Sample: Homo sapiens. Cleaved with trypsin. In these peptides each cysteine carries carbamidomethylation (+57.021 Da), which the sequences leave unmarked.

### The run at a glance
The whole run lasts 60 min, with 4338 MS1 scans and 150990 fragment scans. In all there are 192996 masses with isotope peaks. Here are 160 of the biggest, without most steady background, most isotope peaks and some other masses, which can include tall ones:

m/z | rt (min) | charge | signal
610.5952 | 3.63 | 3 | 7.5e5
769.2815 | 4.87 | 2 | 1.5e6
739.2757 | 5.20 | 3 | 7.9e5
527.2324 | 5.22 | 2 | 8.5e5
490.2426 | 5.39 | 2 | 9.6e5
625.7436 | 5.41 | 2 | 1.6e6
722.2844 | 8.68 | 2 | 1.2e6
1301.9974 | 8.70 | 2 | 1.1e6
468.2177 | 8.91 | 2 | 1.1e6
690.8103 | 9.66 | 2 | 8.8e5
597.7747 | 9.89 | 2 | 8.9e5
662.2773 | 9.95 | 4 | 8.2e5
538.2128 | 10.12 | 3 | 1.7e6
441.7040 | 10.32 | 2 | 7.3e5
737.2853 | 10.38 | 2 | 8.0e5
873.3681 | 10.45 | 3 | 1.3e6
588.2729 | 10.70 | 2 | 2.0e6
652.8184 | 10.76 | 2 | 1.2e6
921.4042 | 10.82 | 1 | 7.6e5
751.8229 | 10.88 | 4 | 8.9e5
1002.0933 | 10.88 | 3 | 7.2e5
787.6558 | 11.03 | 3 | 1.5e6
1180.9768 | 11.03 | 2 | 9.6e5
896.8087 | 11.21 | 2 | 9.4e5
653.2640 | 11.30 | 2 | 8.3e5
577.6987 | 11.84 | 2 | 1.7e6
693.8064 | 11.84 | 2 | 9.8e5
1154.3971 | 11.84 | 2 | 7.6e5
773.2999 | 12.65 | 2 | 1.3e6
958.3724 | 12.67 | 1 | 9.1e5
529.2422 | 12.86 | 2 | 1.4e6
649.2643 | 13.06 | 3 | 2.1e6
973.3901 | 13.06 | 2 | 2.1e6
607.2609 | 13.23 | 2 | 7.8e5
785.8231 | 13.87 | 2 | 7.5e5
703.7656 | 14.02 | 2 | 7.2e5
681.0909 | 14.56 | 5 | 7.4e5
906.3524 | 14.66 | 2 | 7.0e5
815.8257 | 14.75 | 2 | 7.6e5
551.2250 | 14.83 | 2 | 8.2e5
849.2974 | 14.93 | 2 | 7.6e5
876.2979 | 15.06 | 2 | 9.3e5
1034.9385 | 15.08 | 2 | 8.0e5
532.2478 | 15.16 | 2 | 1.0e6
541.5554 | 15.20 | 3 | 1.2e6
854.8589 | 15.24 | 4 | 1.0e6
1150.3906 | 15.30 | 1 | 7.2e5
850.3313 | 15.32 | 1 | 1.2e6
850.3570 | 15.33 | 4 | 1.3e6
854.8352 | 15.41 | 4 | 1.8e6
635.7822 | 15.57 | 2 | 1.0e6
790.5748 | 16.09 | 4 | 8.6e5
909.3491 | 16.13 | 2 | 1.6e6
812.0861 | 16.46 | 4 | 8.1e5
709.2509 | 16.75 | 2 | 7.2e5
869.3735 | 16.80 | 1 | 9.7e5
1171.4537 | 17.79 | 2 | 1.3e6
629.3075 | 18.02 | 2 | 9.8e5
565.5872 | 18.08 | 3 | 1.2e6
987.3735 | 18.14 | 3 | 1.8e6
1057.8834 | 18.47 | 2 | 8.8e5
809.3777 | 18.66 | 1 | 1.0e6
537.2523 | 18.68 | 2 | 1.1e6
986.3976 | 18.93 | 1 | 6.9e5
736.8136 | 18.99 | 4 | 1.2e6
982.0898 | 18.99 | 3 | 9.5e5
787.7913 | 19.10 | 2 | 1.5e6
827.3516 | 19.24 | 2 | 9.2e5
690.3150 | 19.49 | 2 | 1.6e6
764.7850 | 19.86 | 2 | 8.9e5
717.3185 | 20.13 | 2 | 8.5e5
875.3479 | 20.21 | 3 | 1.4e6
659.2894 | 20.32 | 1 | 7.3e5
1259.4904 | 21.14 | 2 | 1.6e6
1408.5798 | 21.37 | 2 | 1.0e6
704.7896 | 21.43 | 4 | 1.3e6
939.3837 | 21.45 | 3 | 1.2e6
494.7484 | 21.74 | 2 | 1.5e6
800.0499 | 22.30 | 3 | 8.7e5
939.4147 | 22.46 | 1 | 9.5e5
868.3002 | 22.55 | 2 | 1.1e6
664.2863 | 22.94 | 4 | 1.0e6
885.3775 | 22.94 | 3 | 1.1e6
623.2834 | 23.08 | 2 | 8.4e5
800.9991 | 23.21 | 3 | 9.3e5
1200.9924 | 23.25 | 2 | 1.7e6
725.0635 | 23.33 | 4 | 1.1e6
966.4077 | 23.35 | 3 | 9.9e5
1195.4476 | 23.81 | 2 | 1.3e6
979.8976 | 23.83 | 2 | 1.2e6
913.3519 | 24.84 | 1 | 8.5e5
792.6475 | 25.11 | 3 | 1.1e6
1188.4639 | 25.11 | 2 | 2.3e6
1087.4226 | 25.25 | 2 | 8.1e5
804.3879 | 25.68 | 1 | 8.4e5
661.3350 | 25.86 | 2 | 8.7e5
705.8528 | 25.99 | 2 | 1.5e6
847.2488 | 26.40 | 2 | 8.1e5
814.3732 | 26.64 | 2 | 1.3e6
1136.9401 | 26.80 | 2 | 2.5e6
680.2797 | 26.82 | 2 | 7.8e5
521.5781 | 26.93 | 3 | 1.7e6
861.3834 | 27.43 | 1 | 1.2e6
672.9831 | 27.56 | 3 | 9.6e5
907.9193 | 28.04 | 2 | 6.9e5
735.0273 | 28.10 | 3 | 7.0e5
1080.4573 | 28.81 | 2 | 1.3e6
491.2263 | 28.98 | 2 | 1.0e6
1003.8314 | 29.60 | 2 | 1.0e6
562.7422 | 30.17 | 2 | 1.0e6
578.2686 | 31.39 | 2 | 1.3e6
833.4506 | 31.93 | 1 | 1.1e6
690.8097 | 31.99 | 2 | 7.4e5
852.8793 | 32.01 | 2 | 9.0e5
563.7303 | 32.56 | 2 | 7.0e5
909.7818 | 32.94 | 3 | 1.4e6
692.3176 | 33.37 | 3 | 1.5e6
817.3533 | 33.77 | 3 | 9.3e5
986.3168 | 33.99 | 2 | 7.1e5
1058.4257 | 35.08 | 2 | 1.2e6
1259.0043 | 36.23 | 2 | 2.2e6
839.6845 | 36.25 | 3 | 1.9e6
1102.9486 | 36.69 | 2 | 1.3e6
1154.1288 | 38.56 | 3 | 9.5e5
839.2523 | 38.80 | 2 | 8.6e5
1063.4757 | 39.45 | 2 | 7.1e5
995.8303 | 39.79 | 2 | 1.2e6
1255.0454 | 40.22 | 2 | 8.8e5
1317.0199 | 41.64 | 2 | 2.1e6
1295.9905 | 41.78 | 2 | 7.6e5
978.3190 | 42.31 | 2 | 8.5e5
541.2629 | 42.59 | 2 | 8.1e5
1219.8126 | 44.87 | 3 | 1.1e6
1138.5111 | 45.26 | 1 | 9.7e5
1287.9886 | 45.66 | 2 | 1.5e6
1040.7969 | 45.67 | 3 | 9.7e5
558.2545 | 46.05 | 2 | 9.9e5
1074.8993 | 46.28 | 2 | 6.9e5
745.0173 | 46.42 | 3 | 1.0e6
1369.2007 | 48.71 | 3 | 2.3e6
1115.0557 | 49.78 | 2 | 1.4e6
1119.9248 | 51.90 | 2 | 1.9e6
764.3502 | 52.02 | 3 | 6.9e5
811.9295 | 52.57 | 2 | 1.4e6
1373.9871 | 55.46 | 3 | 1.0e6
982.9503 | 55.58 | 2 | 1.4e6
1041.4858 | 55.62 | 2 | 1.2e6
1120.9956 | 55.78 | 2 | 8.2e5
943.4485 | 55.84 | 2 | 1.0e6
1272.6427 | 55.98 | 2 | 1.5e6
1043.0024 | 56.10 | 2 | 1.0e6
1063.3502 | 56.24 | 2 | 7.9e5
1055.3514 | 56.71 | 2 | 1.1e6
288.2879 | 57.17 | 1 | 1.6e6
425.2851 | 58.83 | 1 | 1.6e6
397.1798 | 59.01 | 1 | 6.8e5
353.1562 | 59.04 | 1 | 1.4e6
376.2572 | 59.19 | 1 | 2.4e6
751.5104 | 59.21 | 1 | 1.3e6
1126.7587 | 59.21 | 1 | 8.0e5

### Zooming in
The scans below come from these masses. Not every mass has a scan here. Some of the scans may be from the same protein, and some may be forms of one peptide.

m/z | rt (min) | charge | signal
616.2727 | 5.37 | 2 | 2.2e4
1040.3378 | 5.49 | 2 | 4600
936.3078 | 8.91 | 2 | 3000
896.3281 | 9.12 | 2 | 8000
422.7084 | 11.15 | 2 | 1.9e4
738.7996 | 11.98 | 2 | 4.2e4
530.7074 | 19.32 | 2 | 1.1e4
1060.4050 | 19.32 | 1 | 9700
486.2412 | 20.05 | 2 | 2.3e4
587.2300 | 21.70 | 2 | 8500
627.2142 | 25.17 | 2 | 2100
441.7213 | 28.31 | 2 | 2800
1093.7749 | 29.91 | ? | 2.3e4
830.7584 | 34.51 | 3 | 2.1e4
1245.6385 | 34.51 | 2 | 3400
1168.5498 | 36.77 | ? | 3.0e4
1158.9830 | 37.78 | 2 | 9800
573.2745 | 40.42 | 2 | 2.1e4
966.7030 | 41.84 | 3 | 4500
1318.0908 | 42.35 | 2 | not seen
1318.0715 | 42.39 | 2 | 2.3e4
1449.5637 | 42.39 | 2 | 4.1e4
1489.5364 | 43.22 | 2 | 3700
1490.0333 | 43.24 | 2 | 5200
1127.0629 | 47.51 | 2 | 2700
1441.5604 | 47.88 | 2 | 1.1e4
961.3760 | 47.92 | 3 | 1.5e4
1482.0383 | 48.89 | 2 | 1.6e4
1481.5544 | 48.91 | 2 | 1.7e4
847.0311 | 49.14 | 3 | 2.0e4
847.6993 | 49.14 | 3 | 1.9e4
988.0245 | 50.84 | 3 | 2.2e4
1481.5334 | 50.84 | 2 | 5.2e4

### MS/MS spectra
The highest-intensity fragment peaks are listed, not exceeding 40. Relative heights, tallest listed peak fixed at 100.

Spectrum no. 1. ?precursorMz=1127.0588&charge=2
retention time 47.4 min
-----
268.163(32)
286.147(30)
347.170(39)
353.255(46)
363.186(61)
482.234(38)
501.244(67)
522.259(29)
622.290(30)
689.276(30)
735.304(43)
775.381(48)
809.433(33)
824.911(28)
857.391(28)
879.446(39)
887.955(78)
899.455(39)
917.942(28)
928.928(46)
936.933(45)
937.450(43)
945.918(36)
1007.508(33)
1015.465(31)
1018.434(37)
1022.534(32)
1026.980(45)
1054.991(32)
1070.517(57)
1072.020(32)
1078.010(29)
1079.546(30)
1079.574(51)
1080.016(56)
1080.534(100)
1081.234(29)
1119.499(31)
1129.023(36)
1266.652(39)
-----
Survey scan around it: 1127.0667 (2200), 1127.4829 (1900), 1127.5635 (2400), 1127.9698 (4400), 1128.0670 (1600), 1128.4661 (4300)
Sequences that fit:
- LPGIPQGNLGAAVS[+79.9663]PTSIHTDK - outside chance, 30%
- LPGIPQGNLGAAVSPTS[+79.9663]IHTDK - outside chance, 15%
- LPGIPQGNLGAAVSPT[+79.9663]SIHTDK - outside chance, 5%
- LPGIPQGNLGAAVSPTSIHT[+79.9663]DK - outside chance, 5%
- something else - uncertain, 45%
The site of the modification is ambiguous.
Protein: Transcription factor SOX-5 (SOX5, P35711), if the peptide is right
Fragment assignments (top candidate):
y3 363.186
y18++ 936.933
y21++ 1070.517
b3 268.163
y4-H2O 482.234
y18-H3PO4++ 887.955
b19-NH3++ 937.450

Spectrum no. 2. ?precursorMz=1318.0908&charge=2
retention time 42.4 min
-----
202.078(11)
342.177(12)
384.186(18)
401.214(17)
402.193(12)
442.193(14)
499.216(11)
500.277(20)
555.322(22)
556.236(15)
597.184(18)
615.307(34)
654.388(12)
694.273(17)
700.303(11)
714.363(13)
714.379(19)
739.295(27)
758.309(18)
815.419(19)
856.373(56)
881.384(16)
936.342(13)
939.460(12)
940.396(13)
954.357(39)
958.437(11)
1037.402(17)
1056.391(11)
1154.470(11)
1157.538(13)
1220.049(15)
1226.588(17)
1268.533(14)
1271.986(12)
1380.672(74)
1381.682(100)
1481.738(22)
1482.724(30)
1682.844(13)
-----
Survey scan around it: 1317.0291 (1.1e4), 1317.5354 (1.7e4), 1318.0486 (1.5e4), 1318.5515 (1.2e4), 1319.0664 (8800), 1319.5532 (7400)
Sequences that fit:
- SNS[+79.9663]IDGSNVTVTPGPGEQTVDVEPR - uncertain, 45%
- SNSIDGS[+79.9663]NVTVTPGPGEQTVDVEPR - outside chance, 30%
- S[+79.9663]NSIDGSNVTVTPGPGEQTVDVEPR - outside chance, 20%
The site of the modification is ambiguous.
Protein: Transcriptional-regulating factor 1 (TRERF1, Q96PN7)
Fragment assignments (top candidate):
y3 401.214
y4 500.277
y5 615.307
y6 714.379
y7 815.419
y11 1226.588
y13 1380.672
y14 1481.738
b2 202.078
b5 597.184
b9 954.357
b11 1154.470
y18-NH3++ 939.460
b4-H3PO4 384.186
b5-H3PO4 499.216
b6-H3PO4 556.236
b9-H3PO4 856.373
b9-H2O 936.342
b10-H2O 1037.402
b12-H3PO4 1157.538
y13 iso1 1381.682

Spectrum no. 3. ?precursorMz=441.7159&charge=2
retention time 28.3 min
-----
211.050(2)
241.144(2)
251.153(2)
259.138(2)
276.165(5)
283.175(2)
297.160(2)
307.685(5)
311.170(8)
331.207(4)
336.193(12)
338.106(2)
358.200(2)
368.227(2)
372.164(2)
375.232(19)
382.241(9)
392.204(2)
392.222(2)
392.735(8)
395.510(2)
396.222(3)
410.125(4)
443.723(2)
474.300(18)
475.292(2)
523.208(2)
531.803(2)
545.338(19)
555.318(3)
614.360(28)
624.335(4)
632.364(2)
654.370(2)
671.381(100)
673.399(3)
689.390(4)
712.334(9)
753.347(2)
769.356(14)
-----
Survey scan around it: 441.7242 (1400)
Sequences that fit:
- LGS[+79.9663]AVVTR - probable, 90%
Protein: Delta-1-pyrroline-5-carboxylate synthase (ALDH18A1, P54886)
Fragment assignments:
y2 276.165
y3 375.232
y4 474.300
y5 545.338
y6 712.334
y7 769.356
b3 338.106
y2-NH3 259.138
y6-H3PO4 614.360
y6-H3PO4++ 307.685
y7-H3PO4 671.381
y7-H3PO4++ 336.193
b4-H3PO4 311.170
parent-H3PO4++ 392.735

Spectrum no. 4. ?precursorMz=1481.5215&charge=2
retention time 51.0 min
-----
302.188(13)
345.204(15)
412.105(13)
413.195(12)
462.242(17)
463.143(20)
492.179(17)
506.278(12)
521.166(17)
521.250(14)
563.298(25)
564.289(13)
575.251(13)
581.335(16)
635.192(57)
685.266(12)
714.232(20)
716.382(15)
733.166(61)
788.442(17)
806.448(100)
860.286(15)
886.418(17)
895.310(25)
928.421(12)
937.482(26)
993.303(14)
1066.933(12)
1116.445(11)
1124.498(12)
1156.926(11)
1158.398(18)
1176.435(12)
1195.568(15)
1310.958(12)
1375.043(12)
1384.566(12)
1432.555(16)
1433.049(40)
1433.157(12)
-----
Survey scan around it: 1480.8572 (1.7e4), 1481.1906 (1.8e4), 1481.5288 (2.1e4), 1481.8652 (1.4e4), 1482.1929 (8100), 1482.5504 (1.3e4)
Sequences that fit:
- DGDS[+79.9663]YDPYDFS[+79.9663]DTEEEMPQVHTPK - uncertain, 55%
- DGDS[+79.9663]YDPYDFSDT[+79.9663]EEEMPQVHTPK - outside chance, 20%
- DGDS[+79.9663]YDPY[+79.9663]DFSDTEEEMPQVHTPK - outside chance, 5%
- something else - outside chance, 20%
The site of the modification is ambiguous.
Protein: DNA replication licensing factor MCM3 (MCM3, P25205)
Fragment assignments (top candidate):
y3 345.204
y5 581.335
y7 806.448
y8 937.482
y10 1195.568
y17++ 1066.933
b6 733.166
y7-H2O 788.442
y23-H3PO4++ 1375.043
b6-H3PO4 635.192
b8-H3PO4 895.310
b22-H3PO4++ 1310.958
parent-H3PO4++ 1432.555
int(PQVH) 462.242
parent-H3PO4++ iso1 1433.049

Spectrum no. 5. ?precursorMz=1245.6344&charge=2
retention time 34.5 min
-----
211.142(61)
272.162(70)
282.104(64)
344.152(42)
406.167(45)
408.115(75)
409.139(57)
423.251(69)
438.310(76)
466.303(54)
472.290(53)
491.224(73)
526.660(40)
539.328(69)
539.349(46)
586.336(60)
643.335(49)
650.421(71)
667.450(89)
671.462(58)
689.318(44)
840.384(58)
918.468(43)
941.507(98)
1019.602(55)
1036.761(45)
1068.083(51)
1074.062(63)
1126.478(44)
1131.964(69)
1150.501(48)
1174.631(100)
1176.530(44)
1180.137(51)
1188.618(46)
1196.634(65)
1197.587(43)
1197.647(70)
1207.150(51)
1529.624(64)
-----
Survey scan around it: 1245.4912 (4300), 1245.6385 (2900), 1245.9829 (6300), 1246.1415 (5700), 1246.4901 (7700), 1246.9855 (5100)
Sequences that fit:
- TKPIVKPQTS[+79.9663]PEYGQGINPISR - uncertain, 40%
- TKPIVKPQT[+79.9663]SPEYGQGINPISR - outside chance, 10%
- TKPIVKPQTSPEY[+79.9663]GQGINPISR - outside chance, 5%
- something else - uncertain, 45%
The site of the modification is ambiguous.
Protein: Double-stranded RNA-binding protein Staufen homolog 1 (STAU1, O95793), if the peptide is right
Fragment assignments (top candidate):
y4 472.290
y5 586.336
y9 941.507
b5 539.349
b6 667.450
b6-NH3 650.421
parent-H3PO4++ 1196.634
int(KPIV) 438.310

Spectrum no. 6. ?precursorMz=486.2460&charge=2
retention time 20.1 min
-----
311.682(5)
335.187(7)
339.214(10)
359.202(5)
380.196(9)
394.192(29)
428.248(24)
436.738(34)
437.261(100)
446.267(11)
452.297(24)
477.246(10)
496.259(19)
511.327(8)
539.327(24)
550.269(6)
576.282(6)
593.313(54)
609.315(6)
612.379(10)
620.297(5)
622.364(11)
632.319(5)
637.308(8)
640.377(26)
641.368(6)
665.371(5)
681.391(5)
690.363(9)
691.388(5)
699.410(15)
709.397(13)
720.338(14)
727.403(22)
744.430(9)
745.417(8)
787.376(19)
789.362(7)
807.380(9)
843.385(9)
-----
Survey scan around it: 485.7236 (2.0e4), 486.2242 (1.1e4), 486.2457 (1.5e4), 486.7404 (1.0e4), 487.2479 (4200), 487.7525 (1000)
Sequences that fit:
- RLS[+79.9663]LSTSK - probable, 95%
- RLSLS[+79.9663]TSK - outside chance, 5%
The site of the modification is ambiguous.
Protein: Delta-1-pyrroline-5-carboxylate synthase (ALDH18A1, P54886)
Fragment assignments (top candidate):
y3 335.187
b4 550.269
b5 637.308
b3-H3PO4 339.214
b4-H3PO4 452.297
b5-H3PO4 539.327
b6-H3PO4 640.377
b6-H2O 720.338
b7-H3PO4 727.403
b7-H2O 807.380
a5 609.315
parent-H3PO4++ 437.261
parent-H2O++ 477.246

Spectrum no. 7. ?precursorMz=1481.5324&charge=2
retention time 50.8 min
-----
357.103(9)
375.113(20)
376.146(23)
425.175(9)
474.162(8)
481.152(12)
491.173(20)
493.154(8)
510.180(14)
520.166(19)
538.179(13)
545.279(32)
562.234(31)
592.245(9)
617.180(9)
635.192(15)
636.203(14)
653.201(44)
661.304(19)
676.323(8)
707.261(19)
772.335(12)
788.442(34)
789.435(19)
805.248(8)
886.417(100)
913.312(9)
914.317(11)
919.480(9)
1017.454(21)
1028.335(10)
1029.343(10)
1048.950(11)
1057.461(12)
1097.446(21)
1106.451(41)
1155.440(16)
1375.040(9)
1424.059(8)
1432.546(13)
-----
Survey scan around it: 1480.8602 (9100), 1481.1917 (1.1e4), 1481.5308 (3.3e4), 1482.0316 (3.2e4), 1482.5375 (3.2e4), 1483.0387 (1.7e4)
Sequences that fit:
- DGDSYDPYDFS[+79.9663]DTEEEMPQVHT[+79.9663]PK - uncertain, 60%
- DGDSYDPYDFSDT[+79.9663]EEEMPQVHT[+79.9663]PK - outside chance, 25%
The site of the modification is ambiguous.
Protein: DNA replication licensing factor MCM3 (MCM3, P25205)
Fragment assignments (top candidate):
y3 425.175
y4 562.234
y5 661.304
y7 886.417
y8 1017.454
y18++ 1155.440
b4 375.113
b5 538.179
b6 653.201
b8 913.312
b9 1028.335
y6-NH3 772.335
y7-H3PO4 788.442
y8-H3PO4 919.480
y18-H3PO4++ 1106.451
y23-H3PO4++ 1375.040
b4-H2O 357.103
b5-H2O 520.166
b6-H2O 635.192
a5 510.180
parent-H3PO4++ 1432.546
int(YDP) 376.146
int(DSYD) 481.152
int(DPYD) 491.173
b9 iso1 1029.343

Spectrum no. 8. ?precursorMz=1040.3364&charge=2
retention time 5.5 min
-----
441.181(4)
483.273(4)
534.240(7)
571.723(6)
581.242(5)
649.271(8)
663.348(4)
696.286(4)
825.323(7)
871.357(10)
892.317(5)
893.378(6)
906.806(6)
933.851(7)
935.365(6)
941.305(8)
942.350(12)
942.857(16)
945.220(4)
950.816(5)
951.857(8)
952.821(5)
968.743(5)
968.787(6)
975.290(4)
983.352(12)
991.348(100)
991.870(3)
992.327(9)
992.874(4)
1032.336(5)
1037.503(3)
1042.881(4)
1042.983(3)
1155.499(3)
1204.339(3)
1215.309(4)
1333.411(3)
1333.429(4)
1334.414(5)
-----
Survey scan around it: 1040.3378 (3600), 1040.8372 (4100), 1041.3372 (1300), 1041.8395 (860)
Sequences that fit:
- KRS[+79.9663]EDES[+79.9663]ET[+79.9663]EDEEEK - favoured, 65%
- something else - outside chance, 35%
Protein: DNA replication licensing factor MCM3 (MCM3, P25205), if the peptide is right
Fragment assignments:
y4 534.240
y5 649.271
b4 581.242
b6 825.323
b7 992.327
y7-H2O 941.305
b4-H3PO4 483.273
b7-NH3 975.290
b10-H3PO4 1333.429
parent-H3PO4++ 991.348

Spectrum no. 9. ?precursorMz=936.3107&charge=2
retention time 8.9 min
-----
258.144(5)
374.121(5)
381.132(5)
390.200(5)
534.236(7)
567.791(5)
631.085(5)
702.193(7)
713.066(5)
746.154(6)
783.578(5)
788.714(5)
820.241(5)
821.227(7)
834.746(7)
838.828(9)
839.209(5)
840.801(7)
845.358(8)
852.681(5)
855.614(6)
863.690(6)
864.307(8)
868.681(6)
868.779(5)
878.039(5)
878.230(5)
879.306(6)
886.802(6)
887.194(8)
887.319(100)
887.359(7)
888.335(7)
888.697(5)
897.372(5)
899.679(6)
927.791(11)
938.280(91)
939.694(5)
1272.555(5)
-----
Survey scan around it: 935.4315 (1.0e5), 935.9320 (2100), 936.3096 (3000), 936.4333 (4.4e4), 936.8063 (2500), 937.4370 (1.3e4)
Sequences that fit:
- RS[+79.9663]EDES[+79.9663]ETEDEEEK - outside chance, 25%
- RSEDES[+79.9663]ET[+79.9663]EDEEEK - outside chance, 25%
- RS[+79.9663]EDESET[+79.9663]EDEEEK - outside chance, 10%
- something else - uncertain, 40%
The site of the modification is ambiguous.
Protein: DNA replication licensing factor MCM3 (MCM3, P25205), if the peptide is right
Fragment assignments (top candidate):
y4 534.236
y2-H2O 258.144
parent-H3PO4++ 887.319
parent-NH3++ 927.791
int(EDE) 374.121

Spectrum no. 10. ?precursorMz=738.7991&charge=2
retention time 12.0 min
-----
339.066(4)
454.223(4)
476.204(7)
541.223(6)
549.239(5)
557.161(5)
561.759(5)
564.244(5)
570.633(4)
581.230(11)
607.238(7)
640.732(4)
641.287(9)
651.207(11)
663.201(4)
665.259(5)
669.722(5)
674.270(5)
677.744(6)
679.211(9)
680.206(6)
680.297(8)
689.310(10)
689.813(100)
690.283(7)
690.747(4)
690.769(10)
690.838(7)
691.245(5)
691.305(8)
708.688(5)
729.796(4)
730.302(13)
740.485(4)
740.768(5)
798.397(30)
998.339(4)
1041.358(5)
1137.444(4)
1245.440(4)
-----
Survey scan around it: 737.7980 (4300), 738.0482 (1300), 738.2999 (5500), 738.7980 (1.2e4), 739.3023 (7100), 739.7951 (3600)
Sequences that fit:
- S[+79.9663]ASSEHPPGPSESK - outside chance, 35%
- SASS[+79.9663]EHPPGPSESK - outside chance, 15%
- SAS[+79.9663]SEHPPGPSESK - outside chance, 10%
- something else - uncertain, 40%
The site of the modification is ambiguous.
Protein: Pleckstrin homology domain-containing family A member 1 (PLEKHA1, Q9HB21), if the peptide is right
Fragment assignments (top candidate):
y8 798.397
b6 679.211
b6-H3PO4 581.230
parent-H3PO4++ 689.813
parent-H2O++ 729.796
parent-NH3++ 730.302

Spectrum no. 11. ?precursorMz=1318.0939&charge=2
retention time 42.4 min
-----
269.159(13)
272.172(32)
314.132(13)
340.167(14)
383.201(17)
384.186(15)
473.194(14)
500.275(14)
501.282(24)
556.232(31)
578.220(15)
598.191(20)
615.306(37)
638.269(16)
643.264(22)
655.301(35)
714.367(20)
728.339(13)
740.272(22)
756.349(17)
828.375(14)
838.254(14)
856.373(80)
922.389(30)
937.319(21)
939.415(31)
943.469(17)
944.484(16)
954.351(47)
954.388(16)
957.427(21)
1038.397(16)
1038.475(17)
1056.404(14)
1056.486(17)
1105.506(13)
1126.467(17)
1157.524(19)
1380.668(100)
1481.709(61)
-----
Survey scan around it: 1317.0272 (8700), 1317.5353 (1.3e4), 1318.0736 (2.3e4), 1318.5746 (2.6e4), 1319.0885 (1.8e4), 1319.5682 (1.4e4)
Sequences that fit:
- S[+79.9663]NSIDGSNVTVTPGPGEQTVDVEPR - favoured, 80%
- SNSIDGS[+79.9663]NVTVTPGPGEQTVDVEPR - outside chance, 10%
- SNS[+79.9663]IDGSNVTVTPGPGEQTVDVEPR - outside chance, 10%
The site of the modification is ambiguous.
Protein: Transcriptional-regulating factor 1 (TRERF1, Q96PN7)
Fragment assignments (top candidate):
y2 272.172
y4 500.275
y5 615.306
y6 714.367
y8 943.469
y13 1380.668
y14 1481.709
b9 954.351
y3-H2O 383.201
b4-H3PO4 384.186
b6-H3PO4 556.232
b7-H3PO4 643.264
b8-NH3 838.254
b9-H3PO4 856.373
b9-NH3 937.319
b10-H3PO4 957.427
b10-NH3 1038.397
b11-H3PO4 1056.486
b12-H3PO4 1157.524

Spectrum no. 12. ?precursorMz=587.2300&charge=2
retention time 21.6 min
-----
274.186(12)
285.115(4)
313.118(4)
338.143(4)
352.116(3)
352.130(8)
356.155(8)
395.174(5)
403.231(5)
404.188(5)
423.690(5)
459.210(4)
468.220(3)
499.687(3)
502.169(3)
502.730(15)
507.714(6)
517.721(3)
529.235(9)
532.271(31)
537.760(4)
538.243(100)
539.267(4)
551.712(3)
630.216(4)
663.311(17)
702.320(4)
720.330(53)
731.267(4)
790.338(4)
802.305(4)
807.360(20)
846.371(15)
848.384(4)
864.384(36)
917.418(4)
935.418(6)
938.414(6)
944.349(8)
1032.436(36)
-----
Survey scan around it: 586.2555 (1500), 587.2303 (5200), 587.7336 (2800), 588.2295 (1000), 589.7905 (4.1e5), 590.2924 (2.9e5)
Sequences that fit:
- AS[+79.9663]AGSGMEEVR - secure, 99%
Protein: Transmembrane protein 47 (TMEM47, Q9BQJ4)
Fragment assignments:
y2 274.186
y3 403.231
y4 532.271
y5 663.311
y6 720.330
y7 807.360
y7++ 404.188
y8 864.384
y9 935.418
y9++ 468.220
y10++ 551.712
y6-H2O 702.320
y7-NH3 790.338
y7-H2O++ 395.174
y8-H2O 846.371
y8-H2O++ 423.690
y9-H2O 917.418
y9-H2O++ 459.210
y10-H3PO4++ 502.730
b5-H3PO4 356.155
b9-H3PO4 802.305
parent-H3PO4++ 538.243

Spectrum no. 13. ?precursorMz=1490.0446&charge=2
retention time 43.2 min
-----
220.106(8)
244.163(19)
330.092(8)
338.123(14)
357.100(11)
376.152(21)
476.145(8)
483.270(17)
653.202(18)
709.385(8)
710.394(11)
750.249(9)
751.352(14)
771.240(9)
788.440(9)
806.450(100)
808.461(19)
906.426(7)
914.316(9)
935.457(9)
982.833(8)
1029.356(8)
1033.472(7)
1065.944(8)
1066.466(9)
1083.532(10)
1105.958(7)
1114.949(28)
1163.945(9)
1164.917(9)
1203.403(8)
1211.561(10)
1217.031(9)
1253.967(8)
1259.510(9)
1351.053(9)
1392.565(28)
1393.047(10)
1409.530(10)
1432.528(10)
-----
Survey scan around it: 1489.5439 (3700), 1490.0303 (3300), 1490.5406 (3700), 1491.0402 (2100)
Sequences that fit:
- DGDSYDPYDFS[+79.9663]DT[+79.9663]EEEM[+15.9949]PQVHTPK as its M+1 isotope - uncertain, 45%
- DGDSYDPY[+79.9663]DFS[+79.9663]DTEEEM[+15.9949]PQVHTPK as its M+1 isotope - outside chance, 20%
- DGDSYDPY[+79.9663]DFSDT[+79.9663]EEEM[+15.9949]PQVHTPK as its M+1 isotope - outside chance, 10%
- DGDSYDPYDFS[+79.9663]DTEEEM[+15.9949]PQVHT[+79.9663]PK as its M+1 isotope - outside chance, 5%
- something else - outside chance, 20%
The site of the modification is ambiguous.
Protein: DNA replication licensing factor MCM3 (MCM3, P25205), if the peptide is right
Fragment assignments (top candidate):
y2 244.163
y6 709.385
y7 806.450
y10 1211.561
b6 653.202
b7 750.249
y7-H2O 788.440
y8-H2O 935.457
b4-H2O 357.100
y6 iso1 710.394

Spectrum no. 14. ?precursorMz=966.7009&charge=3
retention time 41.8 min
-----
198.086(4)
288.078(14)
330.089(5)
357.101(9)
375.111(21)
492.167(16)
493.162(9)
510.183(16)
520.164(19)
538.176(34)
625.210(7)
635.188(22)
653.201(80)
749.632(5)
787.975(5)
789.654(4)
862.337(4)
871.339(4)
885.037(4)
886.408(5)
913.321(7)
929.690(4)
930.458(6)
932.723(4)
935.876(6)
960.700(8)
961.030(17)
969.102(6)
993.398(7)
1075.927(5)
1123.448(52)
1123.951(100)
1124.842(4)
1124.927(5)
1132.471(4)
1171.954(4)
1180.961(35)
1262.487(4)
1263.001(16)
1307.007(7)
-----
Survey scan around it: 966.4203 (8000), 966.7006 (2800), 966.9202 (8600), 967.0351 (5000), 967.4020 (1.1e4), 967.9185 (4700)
Sequences that fit:
- DGDSYDPYDFSDTEEEM[+15.9949]PQVHT[+79.9663]PK - probable, 90%
Protein: DNA replication licensing factor MCM3 (MCM3, P25205)
Fragment assignments:
y7 886.408
y14++ 862.337
y15++ 935.876
y16++ 993.398
y18++ 1123.448
y19++ 1180.961
y20++ 1262.487
b3 288.078
b4 375.111
b5 538.176
b6 653.201
b8 913.321
y19-H2O++ 1171.954
b4-H2O 357.101
b5-H2O 520.164
b6-H2O 635.188
a5 510.183
a6 625.210
parent-H2O+++ 960.700
parent-NH3+++ 961.030
y18++ iso1 1123.951

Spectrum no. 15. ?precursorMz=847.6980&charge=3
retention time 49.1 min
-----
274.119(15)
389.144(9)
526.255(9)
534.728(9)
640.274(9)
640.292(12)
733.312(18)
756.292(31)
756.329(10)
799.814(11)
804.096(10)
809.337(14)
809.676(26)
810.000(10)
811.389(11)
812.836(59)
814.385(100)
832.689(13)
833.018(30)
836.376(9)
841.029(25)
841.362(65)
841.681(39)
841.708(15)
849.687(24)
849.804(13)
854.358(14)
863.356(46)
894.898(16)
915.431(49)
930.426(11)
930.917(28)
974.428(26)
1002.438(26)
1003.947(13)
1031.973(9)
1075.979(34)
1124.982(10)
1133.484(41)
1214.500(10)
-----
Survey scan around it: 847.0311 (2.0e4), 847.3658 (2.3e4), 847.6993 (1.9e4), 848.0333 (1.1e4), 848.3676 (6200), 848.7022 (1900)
Sequences that fit:
- LCDFGFARAMS[+79.9663]TNTM[+15.9949]VLTS[+79.9663]IK as its M+2 isotope - outside chance, 15%
- LCDFGFARAMS[+79.9663]TNTM[+15.9949]VLT[+79.9663]SIK as its M+2 isotope - outside chance, 10%
- LCDFGFARAMS[+79.9663]TNT[+79.9663]M[+15.9949]VLTSIK as its M+2 isotope - outside chance, 5%
- LCDFGFARAMSTNT[+79.9663]M[+15.9949]VLTS[+79.9663]IK as its M+2 isotope - outside chance, 5%
- something else - favoured, 65%
The site of the modification is ambiguous.
Protein: Serine/threonine-protein kinase 36 (STK36, Q9NRP7), if the peptide is right
Fragment assignments (top candidate):
y17++ 1002.438
y18++ 1075.979
y19++ 1133.484
y20+++ 809.337
b2 274.119
b3 389.144
y19-NH3++ 1124.982
parent-H3PO4+++ 814.385
parent-H2O+++ 841.029
parent-NH3+++ 841.362
y20+++ iso1 809.676

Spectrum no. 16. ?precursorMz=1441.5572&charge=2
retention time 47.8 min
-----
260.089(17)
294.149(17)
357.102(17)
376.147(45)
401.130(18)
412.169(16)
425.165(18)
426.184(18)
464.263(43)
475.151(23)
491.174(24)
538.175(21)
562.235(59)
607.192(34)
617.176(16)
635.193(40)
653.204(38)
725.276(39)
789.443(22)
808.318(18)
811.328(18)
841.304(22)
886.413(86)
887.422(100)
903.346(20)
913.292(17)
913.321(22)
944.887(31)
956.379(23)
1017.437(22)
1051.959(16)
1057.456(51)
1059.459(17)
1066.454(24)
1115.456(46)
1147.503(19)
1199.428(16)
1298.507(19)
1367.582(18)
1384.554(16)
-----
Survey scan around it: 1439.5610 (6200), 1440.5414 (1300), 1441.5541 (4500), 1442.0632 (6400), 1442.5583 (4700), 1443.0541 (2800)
Against scan 14, this peptide measures about 15.98 Da lighter. Shared peaks include scan 14's b5, b6, b8 and y7. Moved by the same mass, divided by the ion's charge: that scan's y18++ to 1115.456.
Sequences that fit:
- DGDSYDPYDFSDTEEEMPQVHT[+79.9663]PK - uncertain, 60%
- something else - uncertain, 40%
Protein: DNA replication licensing factor MCM3 (MCM3, P25205), if the peptide is right
Fragment assignments:
y4 562.235
y7 886.413
y18++ 1115.456
b5 538.175
b6 653.204
b8 913.321
y4-H3PO4 464.263
y18-H3PO4++ 1066.454
b4-H2O 357.102
b6-H2O 635.193
a3 260.089
int(YDP) 376.147
int(DPYD) 491.174
int(PYDFSD) 725.276

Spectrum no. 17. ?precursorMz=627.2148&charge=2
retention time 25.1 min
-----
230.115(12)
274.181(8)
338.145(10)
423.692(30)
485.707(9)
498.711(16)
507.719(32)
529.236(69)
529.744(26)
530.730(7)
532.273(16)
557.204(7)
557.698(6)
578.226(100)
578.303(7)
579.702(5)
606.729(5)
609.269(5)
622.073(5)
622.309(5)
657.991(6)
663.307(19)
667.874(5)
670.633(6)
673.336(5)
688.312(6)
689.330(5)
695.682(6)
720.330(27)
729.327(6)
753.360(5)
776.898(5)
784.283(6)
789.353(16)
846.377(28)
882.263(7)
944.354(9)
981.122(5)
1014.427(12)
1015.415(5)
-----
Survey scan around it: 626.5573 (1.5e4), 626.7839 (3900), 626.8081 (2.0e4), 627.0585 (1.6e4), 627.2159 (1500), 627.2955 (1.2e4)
Against scan 12, the neutral mass is about 79.97 Da heavier. The peaks in common include that scan's y4, y5 and y6. Shifted by that mass: scan 12's y8 to 944.354.
Sequences that fit:
- AS[+79.9663]AGS[+79.9663]GMEEVR - secure, 99%
Protein: Transmembrane protein 47 (TMEM47, Q9BQJ4)
Fragment assignments:
y4 532.273
y5 663.307
y6 720.330
y8 944.354
y7-H3PO4 789.353
y8-H3PO4 846.377
y8-H3PO4++ 423.692
b9-H3PO4 882.263
parent-H3PO4++ 578.226

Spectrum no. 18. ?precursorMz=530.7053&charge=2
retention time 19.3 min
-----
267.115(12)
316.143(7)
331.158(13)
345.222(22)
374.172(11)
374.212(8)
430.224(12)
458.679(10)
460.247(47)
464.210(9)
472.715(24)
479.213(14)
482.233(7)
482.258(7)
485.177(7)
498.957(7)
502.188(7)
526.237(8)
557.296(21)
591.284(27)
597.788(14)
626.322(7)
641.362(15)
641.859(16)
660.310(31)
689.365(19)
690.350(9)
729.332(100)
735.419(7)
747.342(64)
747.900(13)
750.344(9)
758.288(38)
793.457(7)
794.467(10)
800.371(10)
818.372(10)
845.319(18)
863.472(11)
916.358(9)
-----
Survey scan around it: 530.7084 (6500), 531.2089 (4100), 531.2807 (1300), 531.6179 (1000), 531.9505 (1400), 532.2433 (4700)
Sequences that fit:
- SGASS[+79.9663]MDVAR - secure, 99%
Protein: Mitochondrial 10-formyltetrahydrofolate dehydrogenase (ALDH1L2, Q3SY69)
Fragment assignments:
y3 345.222
y4 460.247
y5 591.284
y6 758.288
y7 845.319
y8 916.358
y8++ 458.679
y6-H3PO4 660.310
y7-H3PO4 747.342
y7-H3PO4++ 374.172
y8-H3PO4 818.372

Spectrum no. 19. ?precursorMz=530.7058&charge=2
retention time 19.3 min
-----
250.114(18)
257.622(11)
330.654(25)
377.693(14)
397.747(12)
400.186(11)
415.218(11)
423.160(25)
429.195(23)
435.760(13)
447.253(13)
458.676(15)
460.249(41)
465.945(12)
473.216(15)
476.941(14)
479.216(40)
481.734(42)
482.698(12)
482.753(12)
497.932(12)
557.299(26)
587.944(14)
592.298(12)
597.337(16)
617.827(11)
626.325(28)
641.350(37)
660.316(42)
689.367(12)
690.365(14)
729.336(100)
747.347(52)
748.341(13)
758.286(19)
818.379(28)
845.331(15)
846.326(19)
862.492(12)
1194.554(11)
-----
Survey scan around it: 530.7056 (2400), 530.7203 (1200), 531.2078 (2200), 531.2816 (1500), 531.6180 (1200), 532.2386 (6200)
The same precursor as scan 18 and at about the same time. Shared peaks include that scan's y4, y6, y7 and y8++.
Sequences that fit:
- SGASS[+79.9663]MDVAR - probable, 90%
Protein: Mitochondrial 10-formyltetrahydrofolate dehydrogenase (ALDH1L2, Q3SY69)
Fragment assignments:
y4 460.249
y6 758.286
y7 845.331
y7++ 423.160
y8++ 458.676
y6-H3PO4 660.316
y6-H3PO4++ 330.654
y7-H3PO4 747.347
y8-H3PO4 818.379

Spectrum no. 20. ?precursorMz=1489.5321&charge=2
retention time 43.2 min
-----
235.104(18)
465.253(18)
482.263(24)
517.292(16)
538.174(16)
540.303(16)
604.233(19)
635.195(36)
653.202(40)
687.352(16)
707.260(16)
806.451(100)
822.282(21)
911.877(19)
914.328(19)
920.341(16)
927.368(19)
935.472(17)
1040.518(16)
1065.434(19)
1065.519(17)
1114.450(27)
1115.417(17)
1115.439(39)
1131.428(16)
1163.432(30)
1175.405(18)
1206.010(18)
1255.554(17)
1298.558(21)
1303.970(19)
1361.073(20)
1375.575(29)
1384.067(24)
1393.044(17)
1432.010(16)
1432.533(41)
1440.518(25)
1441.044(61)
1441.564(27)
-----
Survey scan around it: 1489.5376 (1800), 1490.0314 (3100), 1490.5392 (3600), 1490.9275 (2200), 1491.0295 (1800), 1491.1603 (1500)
Against scan 14, this peptide measures about 79.97 Da heavier. Shared peaks include scan 14's b5 and b6. Shifted by that mass, divided by the ion's charge: that scan's y18++ to 1163.432.
Sequences that fit:
- DGDSYDPYDFS[+79.9663]DT[+79.9663]EEEM[+15.9949]PQVHTPK - uncertain, 50%
- DGDSYDPYDFS[+79.9663]DTEEEM[+15.9949]PQVHT[+79.9663]PK - outside chance, 15%
- DGDSYDPYDFSDT[+79.9663]EEEM[+15.9949]PQVHT[+79.9663]PK - outside chance, 10%
- DGDSYDPY[+79.9663]DFSDT[+79.9663]EEEM[+15.9949]PQVHTPK - outside chance, 5%
- something else - outside chance, 20%
The site of the modification is ambiguous.
Protein: DNA replication licensing factor MCM3 (MCM3, P25205)
Fragment assignments (top candidate):
y4 482.263
y7 806.451
y18++ 1163.432
y23++ 1432.010
b5 538.174
b6 653.202
b10 1175.405
y8-H2O 935.472
y18-H3PO4++ 1114.450
y18-CH4SO++ 1131.428
b6-H2O 635.195
parent-H3PO4++ 1440.518

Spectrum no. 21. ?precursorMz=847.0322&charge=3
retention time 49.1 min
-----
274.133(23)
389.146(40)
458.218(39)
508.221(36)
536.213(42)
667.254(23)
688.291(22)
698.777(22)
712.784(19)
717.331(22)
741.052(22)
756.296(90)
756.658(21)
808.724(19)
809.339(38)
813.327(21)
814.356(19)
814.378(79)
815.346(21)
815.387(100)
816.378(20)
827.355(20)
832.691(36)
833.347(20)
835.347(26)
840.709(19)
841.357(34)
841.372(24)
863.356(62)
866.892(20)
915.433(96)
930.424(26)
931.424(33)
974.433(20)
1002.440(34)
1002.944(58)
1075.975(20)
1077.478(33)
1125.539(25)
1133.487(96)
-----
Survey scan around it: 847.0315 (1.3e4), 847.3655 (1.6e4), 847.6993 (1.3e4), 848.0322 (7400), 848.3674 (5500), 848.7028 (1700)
Sequences that fit: unassigned

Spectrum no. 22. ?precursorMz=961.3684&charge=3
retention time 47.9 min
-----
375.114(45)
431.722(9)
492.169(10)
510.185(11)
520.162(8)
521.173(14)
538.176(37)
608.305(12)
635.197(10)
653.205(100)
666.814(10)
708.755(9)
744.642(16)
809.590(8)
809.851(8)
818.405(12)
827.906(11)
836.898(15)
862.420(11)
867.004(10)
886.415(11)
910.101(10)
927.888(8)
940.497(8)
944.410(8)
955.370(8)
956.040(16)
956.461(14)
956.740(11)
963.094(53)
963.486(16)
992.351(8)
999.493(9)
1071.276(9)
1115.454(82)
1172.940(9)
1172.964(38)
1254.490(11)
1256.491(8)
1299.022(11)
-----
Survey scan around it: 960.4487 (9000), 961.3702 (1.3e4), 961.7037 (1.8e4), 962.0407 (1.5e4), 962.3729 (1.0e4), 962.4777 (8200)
Compared with scan 14, this peptide measures about 16.00 Da lighter. Recurring here: that scan's b4, b5, b6 and y7. Moved by the same mass, divided by the ion's charge: scan 14's y15++ to 927.888, y18++ to 1115.454, y19++ to 1172.964, y20++ to 1254.490.
Sequences that fit:
- DGDSYDPYDFSDTEEEMPQVHT[+79.9663]PK - uncertain, 55%
- something else - uncertain, 45%
Protein: DNA replication licensing factor MCM3 (MCM3, P25205), if the peptide is right
Fragment assignments:
y7 886.415
y15++ 927.888
y18++ 1115.454
y19++ 1172.964
y20++ 1254.490
b4 375.114
b5 538.176
b6 653.205
b5-H2O 520.162
b6-H2O 635.197
a5 510.185
parent-H2O+++ 955.370

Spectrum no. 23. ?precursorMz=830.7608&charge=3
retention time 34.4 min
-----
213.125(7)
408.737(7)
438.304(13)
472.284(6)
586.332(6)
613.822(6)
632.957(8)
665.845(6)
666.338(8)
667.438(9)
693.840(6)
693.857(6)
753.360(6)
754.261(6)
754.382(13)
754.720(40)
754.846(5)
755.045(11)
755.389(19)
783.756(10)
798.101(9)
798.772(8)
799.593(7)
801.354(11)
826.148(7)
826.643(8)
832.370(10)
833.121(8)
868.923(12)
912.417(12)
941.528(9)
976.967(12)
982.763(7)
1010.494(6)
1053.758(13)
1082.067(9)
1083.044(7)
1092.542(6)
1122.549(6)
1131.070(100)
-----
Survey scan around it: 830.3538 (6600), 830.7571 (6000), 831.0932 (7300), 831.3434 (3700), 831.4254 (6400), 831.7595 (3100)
Sequences that fit:
- TKPIVKPQTS[+79.9663]PEYGQGINPISR - favoured, 80%
- TKPIVKPQT[+79.9663]SPEYGQGINPISR - outside chance, 10%
- something else - outside chance, 10%
The site of the modification is ambiguous.
Protein: Double-stranded RNA-binding protein Staufen homolog 1 (STAU1, O95793)
Fragment assignments (top candidate):
y4 472.284
y5 586.332
y9 941.528
y12++ 665.845
y16++ 912.417
y20++ 1131.070
y20+++ 754.382
b6 667.438
b12++ 693.857
y20-H3PO4++ 1082.067
y20-NH3++ 1122.549
b2-NH3 213.125
parent-H3PO4+++ 798.101

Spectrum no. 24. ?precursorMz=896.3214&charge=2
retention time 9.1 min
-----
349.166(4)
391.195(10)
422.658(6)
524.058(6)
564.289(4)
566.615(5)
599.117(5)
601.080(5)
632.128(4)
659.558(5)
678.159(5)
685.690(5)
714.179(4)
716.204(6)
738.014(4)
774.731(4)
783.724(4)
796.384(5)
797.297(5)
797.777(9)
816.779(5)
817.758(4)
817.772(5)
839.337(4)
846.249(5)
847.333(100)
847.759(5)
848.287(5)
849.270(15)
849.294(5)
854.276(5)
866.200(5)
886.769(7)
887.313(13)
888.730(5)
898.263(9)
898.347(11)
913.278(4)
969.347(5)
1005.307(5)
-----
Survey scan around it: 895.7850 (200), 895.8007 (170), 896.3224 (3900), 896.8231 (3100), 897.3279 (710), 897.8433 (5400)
Sequences that fit:
- RSEDES[+79.9663]ETEDEEEK - outside chance, 30%
- RS[+79.9663]EDESETEDEEEK - outside chance, 25%
- RSEDESET[+79.9663]EDEEEK - outside chance, 5%
- something else - uncertain, 40%
The site of the modification is ambiguous.
Protein: DNA replication licensing factor MCM3 (MCM3, P25205), if the peptide is right
Fragment assignments (top candidate):
b7 913.278
parent-H3PO4++ 847.333
parent-H2O++ 887.313

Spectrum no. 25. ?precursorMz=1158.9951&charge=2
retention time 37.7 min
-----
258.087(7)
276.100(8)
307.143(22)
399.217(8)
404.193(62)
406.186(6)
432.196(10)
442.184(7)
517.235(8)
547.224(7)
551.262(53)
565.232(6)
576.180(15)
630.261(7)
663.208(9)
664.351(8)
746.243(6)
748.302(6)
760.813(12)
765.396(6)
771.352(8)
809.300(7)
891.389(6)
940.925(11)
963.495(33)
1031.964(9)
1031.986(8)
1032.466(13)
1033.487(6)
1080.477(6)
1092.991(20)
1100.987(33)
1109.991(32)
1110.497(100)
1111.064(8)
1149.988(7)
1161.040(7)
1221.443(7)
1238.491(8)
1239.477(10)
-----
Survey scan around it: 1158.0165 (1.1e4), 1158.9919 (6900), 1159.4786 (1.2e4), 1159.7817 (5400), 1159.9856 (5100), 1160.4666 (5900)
Sequences that fit:
- SS[+79.9663]PSHSTTSGETDPTTIFPCK - favoured, 70%
- S[+79.9663]SPSHSTTSGETDPTTIFPCK - outside chance, 20%
- SSPS[+79.9663]HSTTSGETDPTTIFPCK - outside chance, 5%
The site of the modification is ambiguous.
Protein: Transcriptional-regulating factor 1 (TRERF1, Q96PN7)
Fragment assignments (top candidate):
y2 307.143
y3 404.193
y4 551.262
y5 664.351
y6 765.396
y8 963.495
y19++ 1031.964
b5 576.180
b6 663.208
b6-H3PO4 565.232
b7-H2O 746.243
b12-H2O 1221.443
parent-H3PO4++ 1109.991
parent-H2O++ 1149.988
y19++ iso1 1032.466

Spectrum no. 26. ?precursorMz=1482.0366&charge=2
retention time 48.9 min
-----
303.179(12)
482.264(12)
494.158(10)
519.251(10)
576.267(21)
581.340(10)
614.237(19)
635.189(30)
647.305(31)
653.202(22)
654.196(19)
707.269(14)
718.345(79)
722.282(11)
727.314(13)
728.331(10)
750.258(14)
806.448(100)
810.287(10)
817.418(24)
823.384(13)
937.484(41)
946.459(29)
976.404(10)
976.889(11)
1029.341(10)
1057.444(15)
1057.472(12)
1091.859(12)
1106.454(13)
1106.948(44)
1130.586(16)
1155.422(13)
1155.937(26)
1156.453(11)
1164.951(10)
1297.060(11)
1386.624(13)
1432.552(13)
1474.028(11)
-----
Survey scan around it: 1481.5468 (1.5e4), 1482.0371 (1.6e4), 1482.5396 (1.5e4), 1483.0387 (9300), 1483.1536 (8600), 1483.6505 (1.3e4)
Sequences that fit:
- DGDSYDPYDFS[+79.9663]DT[+79.9663]EEEMPQVHTPK as its M+1 isotope - favoured, 65%
- DGDSYDPY[+79.9663]DFS[+79.9663]DTEEEMPQVHTPK as its M+1 isotope - outside chance, 10%
- DGDSYDPY[+79.9663]DFSDT[+79.9663]EEEMPQVHTPK as its M+1 isotope - outside chance, 10%
The site of the modification is ambiguous.
Protein: DNA replication licensing factor MCM3 (MCM3, P25205)
Fragment assignments (top candidate):
y4 482.264
y5 581.340
y7 806.448
y8 937.484
y18++ 1155.422
b6 653.202
b7 750.258
y16-H3PO4++ 976.404
y18-H3PO4++ 1106.454
b6-H2O 635.189
parent-H3PO4++ 1432.552
y18-H3PO4++ iso1 1106.948

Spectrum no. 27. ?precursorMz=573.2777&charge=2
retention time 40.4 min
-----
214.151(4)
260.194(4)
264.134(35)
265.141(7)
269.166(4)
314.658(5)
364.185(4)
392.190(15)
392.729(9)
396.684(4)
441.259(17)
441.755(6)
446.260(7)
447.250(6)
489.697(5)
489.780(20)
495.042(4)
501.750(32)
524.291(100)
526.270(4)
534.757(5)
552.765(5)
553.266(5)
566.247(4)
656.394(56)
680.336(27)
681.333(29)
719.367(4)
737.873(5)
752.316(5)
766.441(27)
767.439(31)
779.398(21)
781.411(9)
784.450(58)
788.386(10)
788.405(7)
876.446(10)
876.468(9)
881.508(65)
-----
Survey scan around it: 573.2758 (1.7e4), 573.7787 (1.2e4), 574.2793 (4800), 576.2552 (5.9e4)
Sequences that fit:
- S[+79.9663]PPQPLGELK - secure, 99%
Protein: Uncharacterized protein MISP3 (MISP3, Q96FF7)
Fragment assignments:
y2 260.194
y4 446.260
y6 656.394
y7 784.450
y7++ 392.729
y8 881.508
y8++ 441.259
y9++ 489.780
y7-H2O 766.441
y7-NH3 767.439
b3-H3PO4 264.134
b4-H3PO4 392.190
b8-H3PO4 788.386
parent-H3PO4++ 524.291

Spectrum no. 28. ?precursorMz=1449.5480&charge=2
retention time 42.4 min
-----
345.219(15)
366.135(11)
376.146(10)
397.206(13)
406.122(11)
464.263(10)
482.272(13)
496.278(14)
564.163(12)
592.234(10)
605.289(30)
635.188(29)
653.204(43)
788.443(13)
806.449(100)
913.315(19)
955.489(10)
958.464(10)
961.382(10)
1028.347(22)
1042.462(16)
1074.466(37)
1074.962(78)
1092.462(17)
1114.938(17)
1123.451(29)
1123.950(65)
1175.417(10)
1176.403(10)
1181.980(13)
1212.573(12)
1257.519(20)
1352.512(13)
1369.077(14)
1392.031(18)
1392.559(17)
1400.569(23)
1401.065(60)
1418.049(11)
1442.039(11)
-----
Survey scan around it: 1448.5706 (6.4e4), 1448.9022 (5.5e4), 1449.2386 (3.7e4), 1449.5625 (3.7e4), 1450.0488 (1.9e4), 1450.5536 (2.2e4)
Sequences that fit:
- DGDSYDPYDFS[+79.9663]DTEEEM[+15.9949]PQVHTPK - uncertain, 45%
- DGDSYDPYDFSDT[+79.9663]EEEM[+15.9949]PQVHTPK - uncertain, 40%
The site of the modification is ambiguous.
Protein: DNA replication licensing factor MCM3 (MCM3, P25205)
Fragment assignments (top candidate):
y4 482.272
y7 806.449
y18++ 1123.451
y23++ 1392.031
b6 653.204
b8 913.315
b9 1028.347
b10 1175.417
y4-H2O 464.263
y7-H2O 788.443
y18-H3PO4++ 1074.466
y18-NH3++ 1114.938
b6-H2O 635.188
parent-H3PO4++ 1400.569
y18-H3PO4++ iso1 1074.962
y18++ iso1 1123.950
parent-H3PO4++ iso1 1401.065

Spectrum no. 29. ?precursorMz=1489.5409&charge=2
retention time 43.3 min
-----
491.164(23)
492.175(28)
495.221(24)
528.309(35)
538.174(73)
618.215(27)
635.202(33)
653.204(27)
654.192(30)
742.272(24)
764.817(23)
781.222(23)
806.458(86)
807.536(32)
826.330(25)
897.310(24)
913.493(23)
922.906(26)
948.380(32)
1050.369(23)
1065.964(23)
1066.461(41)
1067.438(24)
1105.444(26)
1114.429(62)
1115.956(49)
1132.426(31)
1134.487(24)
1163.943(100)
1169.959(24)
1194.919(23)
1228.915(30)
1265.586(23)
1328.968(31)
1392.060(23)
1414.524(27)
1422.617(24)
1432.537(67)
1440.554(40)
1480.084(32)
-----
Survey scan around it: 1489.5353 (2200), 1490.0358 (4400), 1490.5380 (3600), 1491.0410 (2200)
Sequences that fit:
- DGDSYDPYDFS[+79.9663]DT[+79.9663]EEEM[+15.9949]PQVHTPK - outside chance, 25%
- DGDSYDPYDFS[+79.9663]DTEEEM[+15.9949]PQVHT[+79.9663]PK - outside chance, 10%
- DGDSYDPY[+79.9663]DFSDT[+79.9663]EEEM[+15.9949]PQVHTPK - outside chance, 5%
- DGDSYDPYDFSDT[+79.9663]EEEM[+15.9949]PQVHT[+79.9663]PK - outside chance, 5%
- something else - uncertain, 55%
The site of the modification is ambiguous.
Protein: DNA replication licensing factor MCM3 (MCM3, P25205), if the peptide is right
Fragment assignments (top candidate):
y7 806.458
b5 538.174
b6 653.204
y18-H3PO4++ 1114.429
b6-H2O 635.202
parent-H3PO4++ 1440.554

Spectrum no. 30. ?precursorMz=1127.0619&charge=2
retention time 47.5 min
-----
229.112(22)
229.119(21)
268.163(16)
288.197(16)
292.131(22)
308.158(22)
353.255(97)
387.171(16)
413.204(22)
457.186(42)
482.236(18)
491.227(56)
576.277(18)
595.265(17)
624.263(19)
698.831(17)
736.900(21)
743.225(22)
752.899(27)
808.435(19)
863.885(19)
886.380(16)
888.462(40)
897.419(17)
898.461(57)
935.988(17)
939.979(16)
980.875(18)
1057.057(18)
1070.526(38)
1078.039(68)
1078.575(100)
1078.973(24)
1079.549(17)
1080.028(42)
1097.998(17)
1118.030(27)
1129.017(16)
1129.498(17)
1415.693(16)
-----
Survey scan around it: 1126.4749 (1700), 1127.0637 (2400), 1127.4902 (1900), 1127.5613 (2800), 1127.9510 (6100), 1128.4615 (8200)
Sequences that fit:
- LPGIPQGNLGAAVS[+79.9663]PTSIHTDK - uncertain, 60%
- something else - uncertain, 40%
Protein: Transcription factor SOX-5 (SOX5, P35711), if the peptide is right
Fragment assignments:
y8 898.461
y21++ 1070.526
b3 268.163
y4-H2O 482.236

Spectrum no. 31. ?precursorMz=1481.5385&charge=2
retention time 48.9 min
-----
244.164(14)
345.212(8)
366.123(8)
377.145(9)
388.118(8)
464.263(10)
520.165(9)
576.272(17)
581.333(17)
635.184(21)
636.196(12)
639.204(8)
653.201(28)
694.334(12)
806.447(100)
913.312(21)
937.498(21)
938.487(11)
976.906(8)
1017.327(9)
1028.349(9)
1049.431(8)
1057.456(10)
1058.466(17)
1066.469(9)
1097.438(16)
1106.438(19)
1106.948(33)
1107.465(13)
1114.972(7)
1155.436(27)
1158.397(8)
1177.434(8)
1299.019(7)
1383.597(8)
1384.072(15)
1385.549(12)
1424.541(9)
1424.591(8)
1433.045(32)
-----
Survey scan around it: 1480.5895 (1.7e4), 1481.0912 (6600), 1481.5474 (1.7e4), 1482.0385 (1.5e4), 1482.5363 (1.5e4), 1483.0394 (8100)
Against scan 14, this peptide measures about 63.98 Da heavier. The peaks in common include that scan's b6 and b8. Moved by the same mass, divided by the ion's charge: that scan's y18++ to 1155.436.
Sequences that fit:
- DGDSYDPYDFS[+79.9663]DT[+79.9663]EEEMPQVHTPK - favoured, 80%
- DGDSYDPY[+79.9663]DFS[+79.9663]DTEEEMPQVHTPK - outside chance, 5%
- something else - outside chance, 15%
The site of the modification is ambiguous.
Protein: DNA replication licensing factor MCM3 (MCM3, P25205)
Fragment assignments (top candidate):
y2 244.164
y3 345.212
y5 581.333
y7 806.447
y8 937.498
y18++ 1155.436
b6 653.201
b8 913.312
b9 1028.349
y4-H2O 464.263
y18-H3PO4++ 1106.438
b5-H2O 520.165
b6-H2O 635.184
y18-H3PO4++ iso1 1106.948

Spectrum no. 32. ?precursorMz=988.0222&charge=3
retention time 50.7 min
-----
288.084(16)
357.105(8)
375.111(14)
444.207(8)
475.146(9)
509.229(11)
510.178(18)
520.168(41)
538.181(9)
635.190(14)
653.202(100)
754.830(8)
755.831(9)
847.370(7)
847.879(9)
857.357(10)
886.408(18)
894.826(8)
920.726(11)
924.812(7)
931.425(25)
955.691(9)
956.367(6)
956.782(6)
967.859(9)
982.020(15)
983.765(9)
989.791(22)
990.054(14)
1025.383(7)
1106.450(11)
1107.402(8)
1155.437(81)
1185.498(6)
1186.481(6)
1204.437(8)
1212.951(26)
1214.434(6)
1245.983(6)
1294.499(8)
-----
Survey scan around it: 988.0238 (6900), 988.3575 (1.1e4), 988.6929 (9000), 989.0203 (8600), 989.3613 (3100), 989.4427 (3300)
Against scan 14, this peptide measures about 63.96 Da heavier. The peaks in common include that scan's b3, b4, b5, b6 and y7. Moved by the same mass, divided by the ion's charge: that scan's y15++ to 967.859, y16++ to 1025.383, y18++ to 1155.437, y19++ to 1212.951.
Sequences that fit:
- DGDSYDPYDFS[+79.9663]DTEEEMPQVHT[+79.9663]PK - uncertain, 60%
- DGDSYDPYDFSDT[+79.9663]EEEMPQVHT[+79.9663]PK - outside chance, 25%
- something else - outside chance, 15%
The site of the modification is ambiguous.
Protein: DNA replication licensing factor MCM3 (MCM3, P25205)
Fragment assignments (top candidate):
y7 886.408
y8++ 509.229
y15++ 967.859
y16++ 1025.383
y18++ 1155.437
y19++ 1212.951
y20++ 1294.499
b3 288.084
b4 375.111
b5 538.181
b6 653.202
y18-H3PO4++ 1106.450
y19-NH3++ 1204.437
b4-H2O 357.105
b5-H2O 520.168
b6-H2O 635.190
parent-H2O+++ 982.020

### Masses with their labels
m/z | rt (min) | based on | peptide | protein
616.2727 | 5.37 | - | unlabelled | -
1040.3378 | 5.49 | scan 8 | KRS[+79.9663]EDES[+79.9663]ET[+79.9663]EDEEEK (uncertain) | MCM3, if the peptide is right
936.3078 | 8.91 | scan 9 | RS[+79.9663]EDES[+79.9663]ETEDEEEK (only a guess) | MCM3, if the peptide is right
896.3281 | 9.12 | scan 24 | RSEDES[+79.9663]ETEDEEEK (only a guess) | MCM3, if the peptide is right
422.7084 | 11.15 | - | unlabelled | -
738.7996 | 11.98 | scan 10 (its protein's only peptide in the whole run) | S[+79.9663]ASSEHPPGPSESK (only a guess) | PLEKHA1, if the peptide is right (rests on one peptide)
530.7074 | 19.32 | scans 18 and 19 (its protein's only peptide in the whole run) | SGASS[+79.9663]MDVAR | ALDH1L2 (rests on one peptide)
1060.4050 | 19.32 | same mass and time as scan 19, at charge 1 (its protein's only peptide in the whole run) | SGASS[+79.9663]MDVAR | ALDH1L2 (rests on one peptide)
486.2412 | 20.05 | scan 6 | RLS[+79.9663]LSTSK (site uncertain) | ALDH18A1
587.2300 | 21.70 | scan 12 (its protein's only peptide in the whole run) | AS[+79.9663]AGSGMEEVR | TMEM47 (rests on one peptide)
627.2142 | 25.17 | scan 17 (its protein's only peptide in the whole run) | AS[+79.9663]AGS[+79.9663]GMEEVR | TMEM47 (rests on one peptide)
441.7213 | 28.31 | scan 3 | LGS[+79.9663]AVVTR | ALDH18A1
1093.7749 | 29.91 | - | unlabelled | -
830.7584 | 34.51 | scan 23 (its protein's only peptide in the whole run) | TKPIVKPQTS[+79.9663]PEYGQGINPISR (site uncertain) | STAU1 (rests on one peptide)
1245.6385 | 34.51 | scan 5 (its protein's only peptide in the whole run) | TKPIVKPQTS[+79.9663]PEYGQGINPISR (only a guess) | STAU1, if the peptide is right (rests on one peptide)
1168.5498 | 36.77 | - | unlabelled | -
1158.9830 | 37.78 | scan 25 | SS[+79.9663]PSHSTTSGETDPTTIFPCK (site uncertain) | TRERF1
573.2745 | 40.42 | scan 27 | S[+79.9663]PPQPLGELK | MISP3
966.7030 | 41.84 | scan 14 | DGDSYDPYDFSDTEEEM[+15.9949]PQVHT[+79.9663]PK | MCM3
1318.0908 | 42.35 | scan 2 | SNS[+79.9663]IDGSNVTVTPGPGEQTVDVEPR (site uncertain) | TRERF1
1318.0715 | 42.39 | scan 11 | S[+79.9663]NSIDGSNVTVTPGPGEQTVDVEPR (site uncertain) | TRERF1
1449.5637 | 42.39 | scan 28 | DGDSYDPYDFS[+79.9663]DTEEEM[+15.9949]PQVHTPK (site uncertain) | MCM3
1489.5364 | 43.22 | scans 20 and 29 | DGDSYDPYDFS[+79.9663]DT[+79.9663]EEEM[+15.9949]PQVHTPK (site uncertain) | MCM3
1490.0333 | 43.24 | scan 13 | DGDSYDPYDFS[+79.9663]DT[+79.9663]EEEM[+15.9949]PQVHTPK as its M+1 isotope (only a guess) | MCM3, if the peptide is right
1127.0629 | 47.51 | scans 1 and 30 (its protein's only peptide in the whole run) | LPGIPQGNLGAAVS[+79.9663]PTSIHTDK (uncertain) | SOX5, if the peptide is right (rests on one peptide)
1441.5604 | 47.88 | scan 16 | DGDSYDPYDFSDTEEEMPQVHT[+79.9663]PK (uncertain) | MCM3, if the peptide is right
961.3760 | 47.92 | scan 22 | DGDSYDPYDFSDTEEEMPQVHT[+79.9663]PK (uncertain) | MCM3, if the peptide is right
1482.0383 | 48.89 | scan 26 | DGDSYDPYDFS[+79.9663]DT[+79.9663]EEEMPQVHTPK as its M+1 isotope (site uncertain) | MCM3
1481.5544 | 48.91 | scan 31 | DGDSYDPYDFS[+79.9663]DT[+79.9663]EEEMPQVHTPK (site uncertain) | MCM3
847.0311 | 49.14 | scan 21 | unlabelled | -
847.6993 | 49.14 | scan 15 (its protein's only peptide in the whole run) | LCDFGFARAMS[+79.9663]TNTM[+15.9949]VLTS[+79.9663]IK as its M+2 isotope (only a guess) | STK36, if the peptide is right (rests on one peptide)
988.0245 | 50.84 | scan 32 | DGDSYDPYDFS[+79.9663]DTEEEMPQVHT[+79.9663]PK (site uncertain) | MCM3
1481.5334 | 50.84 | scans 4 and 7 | DGDSYDPYDFS[+79.9663]DTEEEMPQVHT[+79.9663]PK (site uncertain) | MCM3

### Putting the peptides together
- Scans 2, 11 and 25: 2 peptides of Transcriptional-regulating factor 1 (TRERF1, Q96PN7). These scans cover residues 756-780 and 1069-1089 of its 1200 residues.
- Scans 3 and 6: 2 peptides of Delta-1-pyrroline-5-carboxylate synthase (ALDH18A1, P54886). These scans cover residues 77-84 and 425-432 of its 795 residues.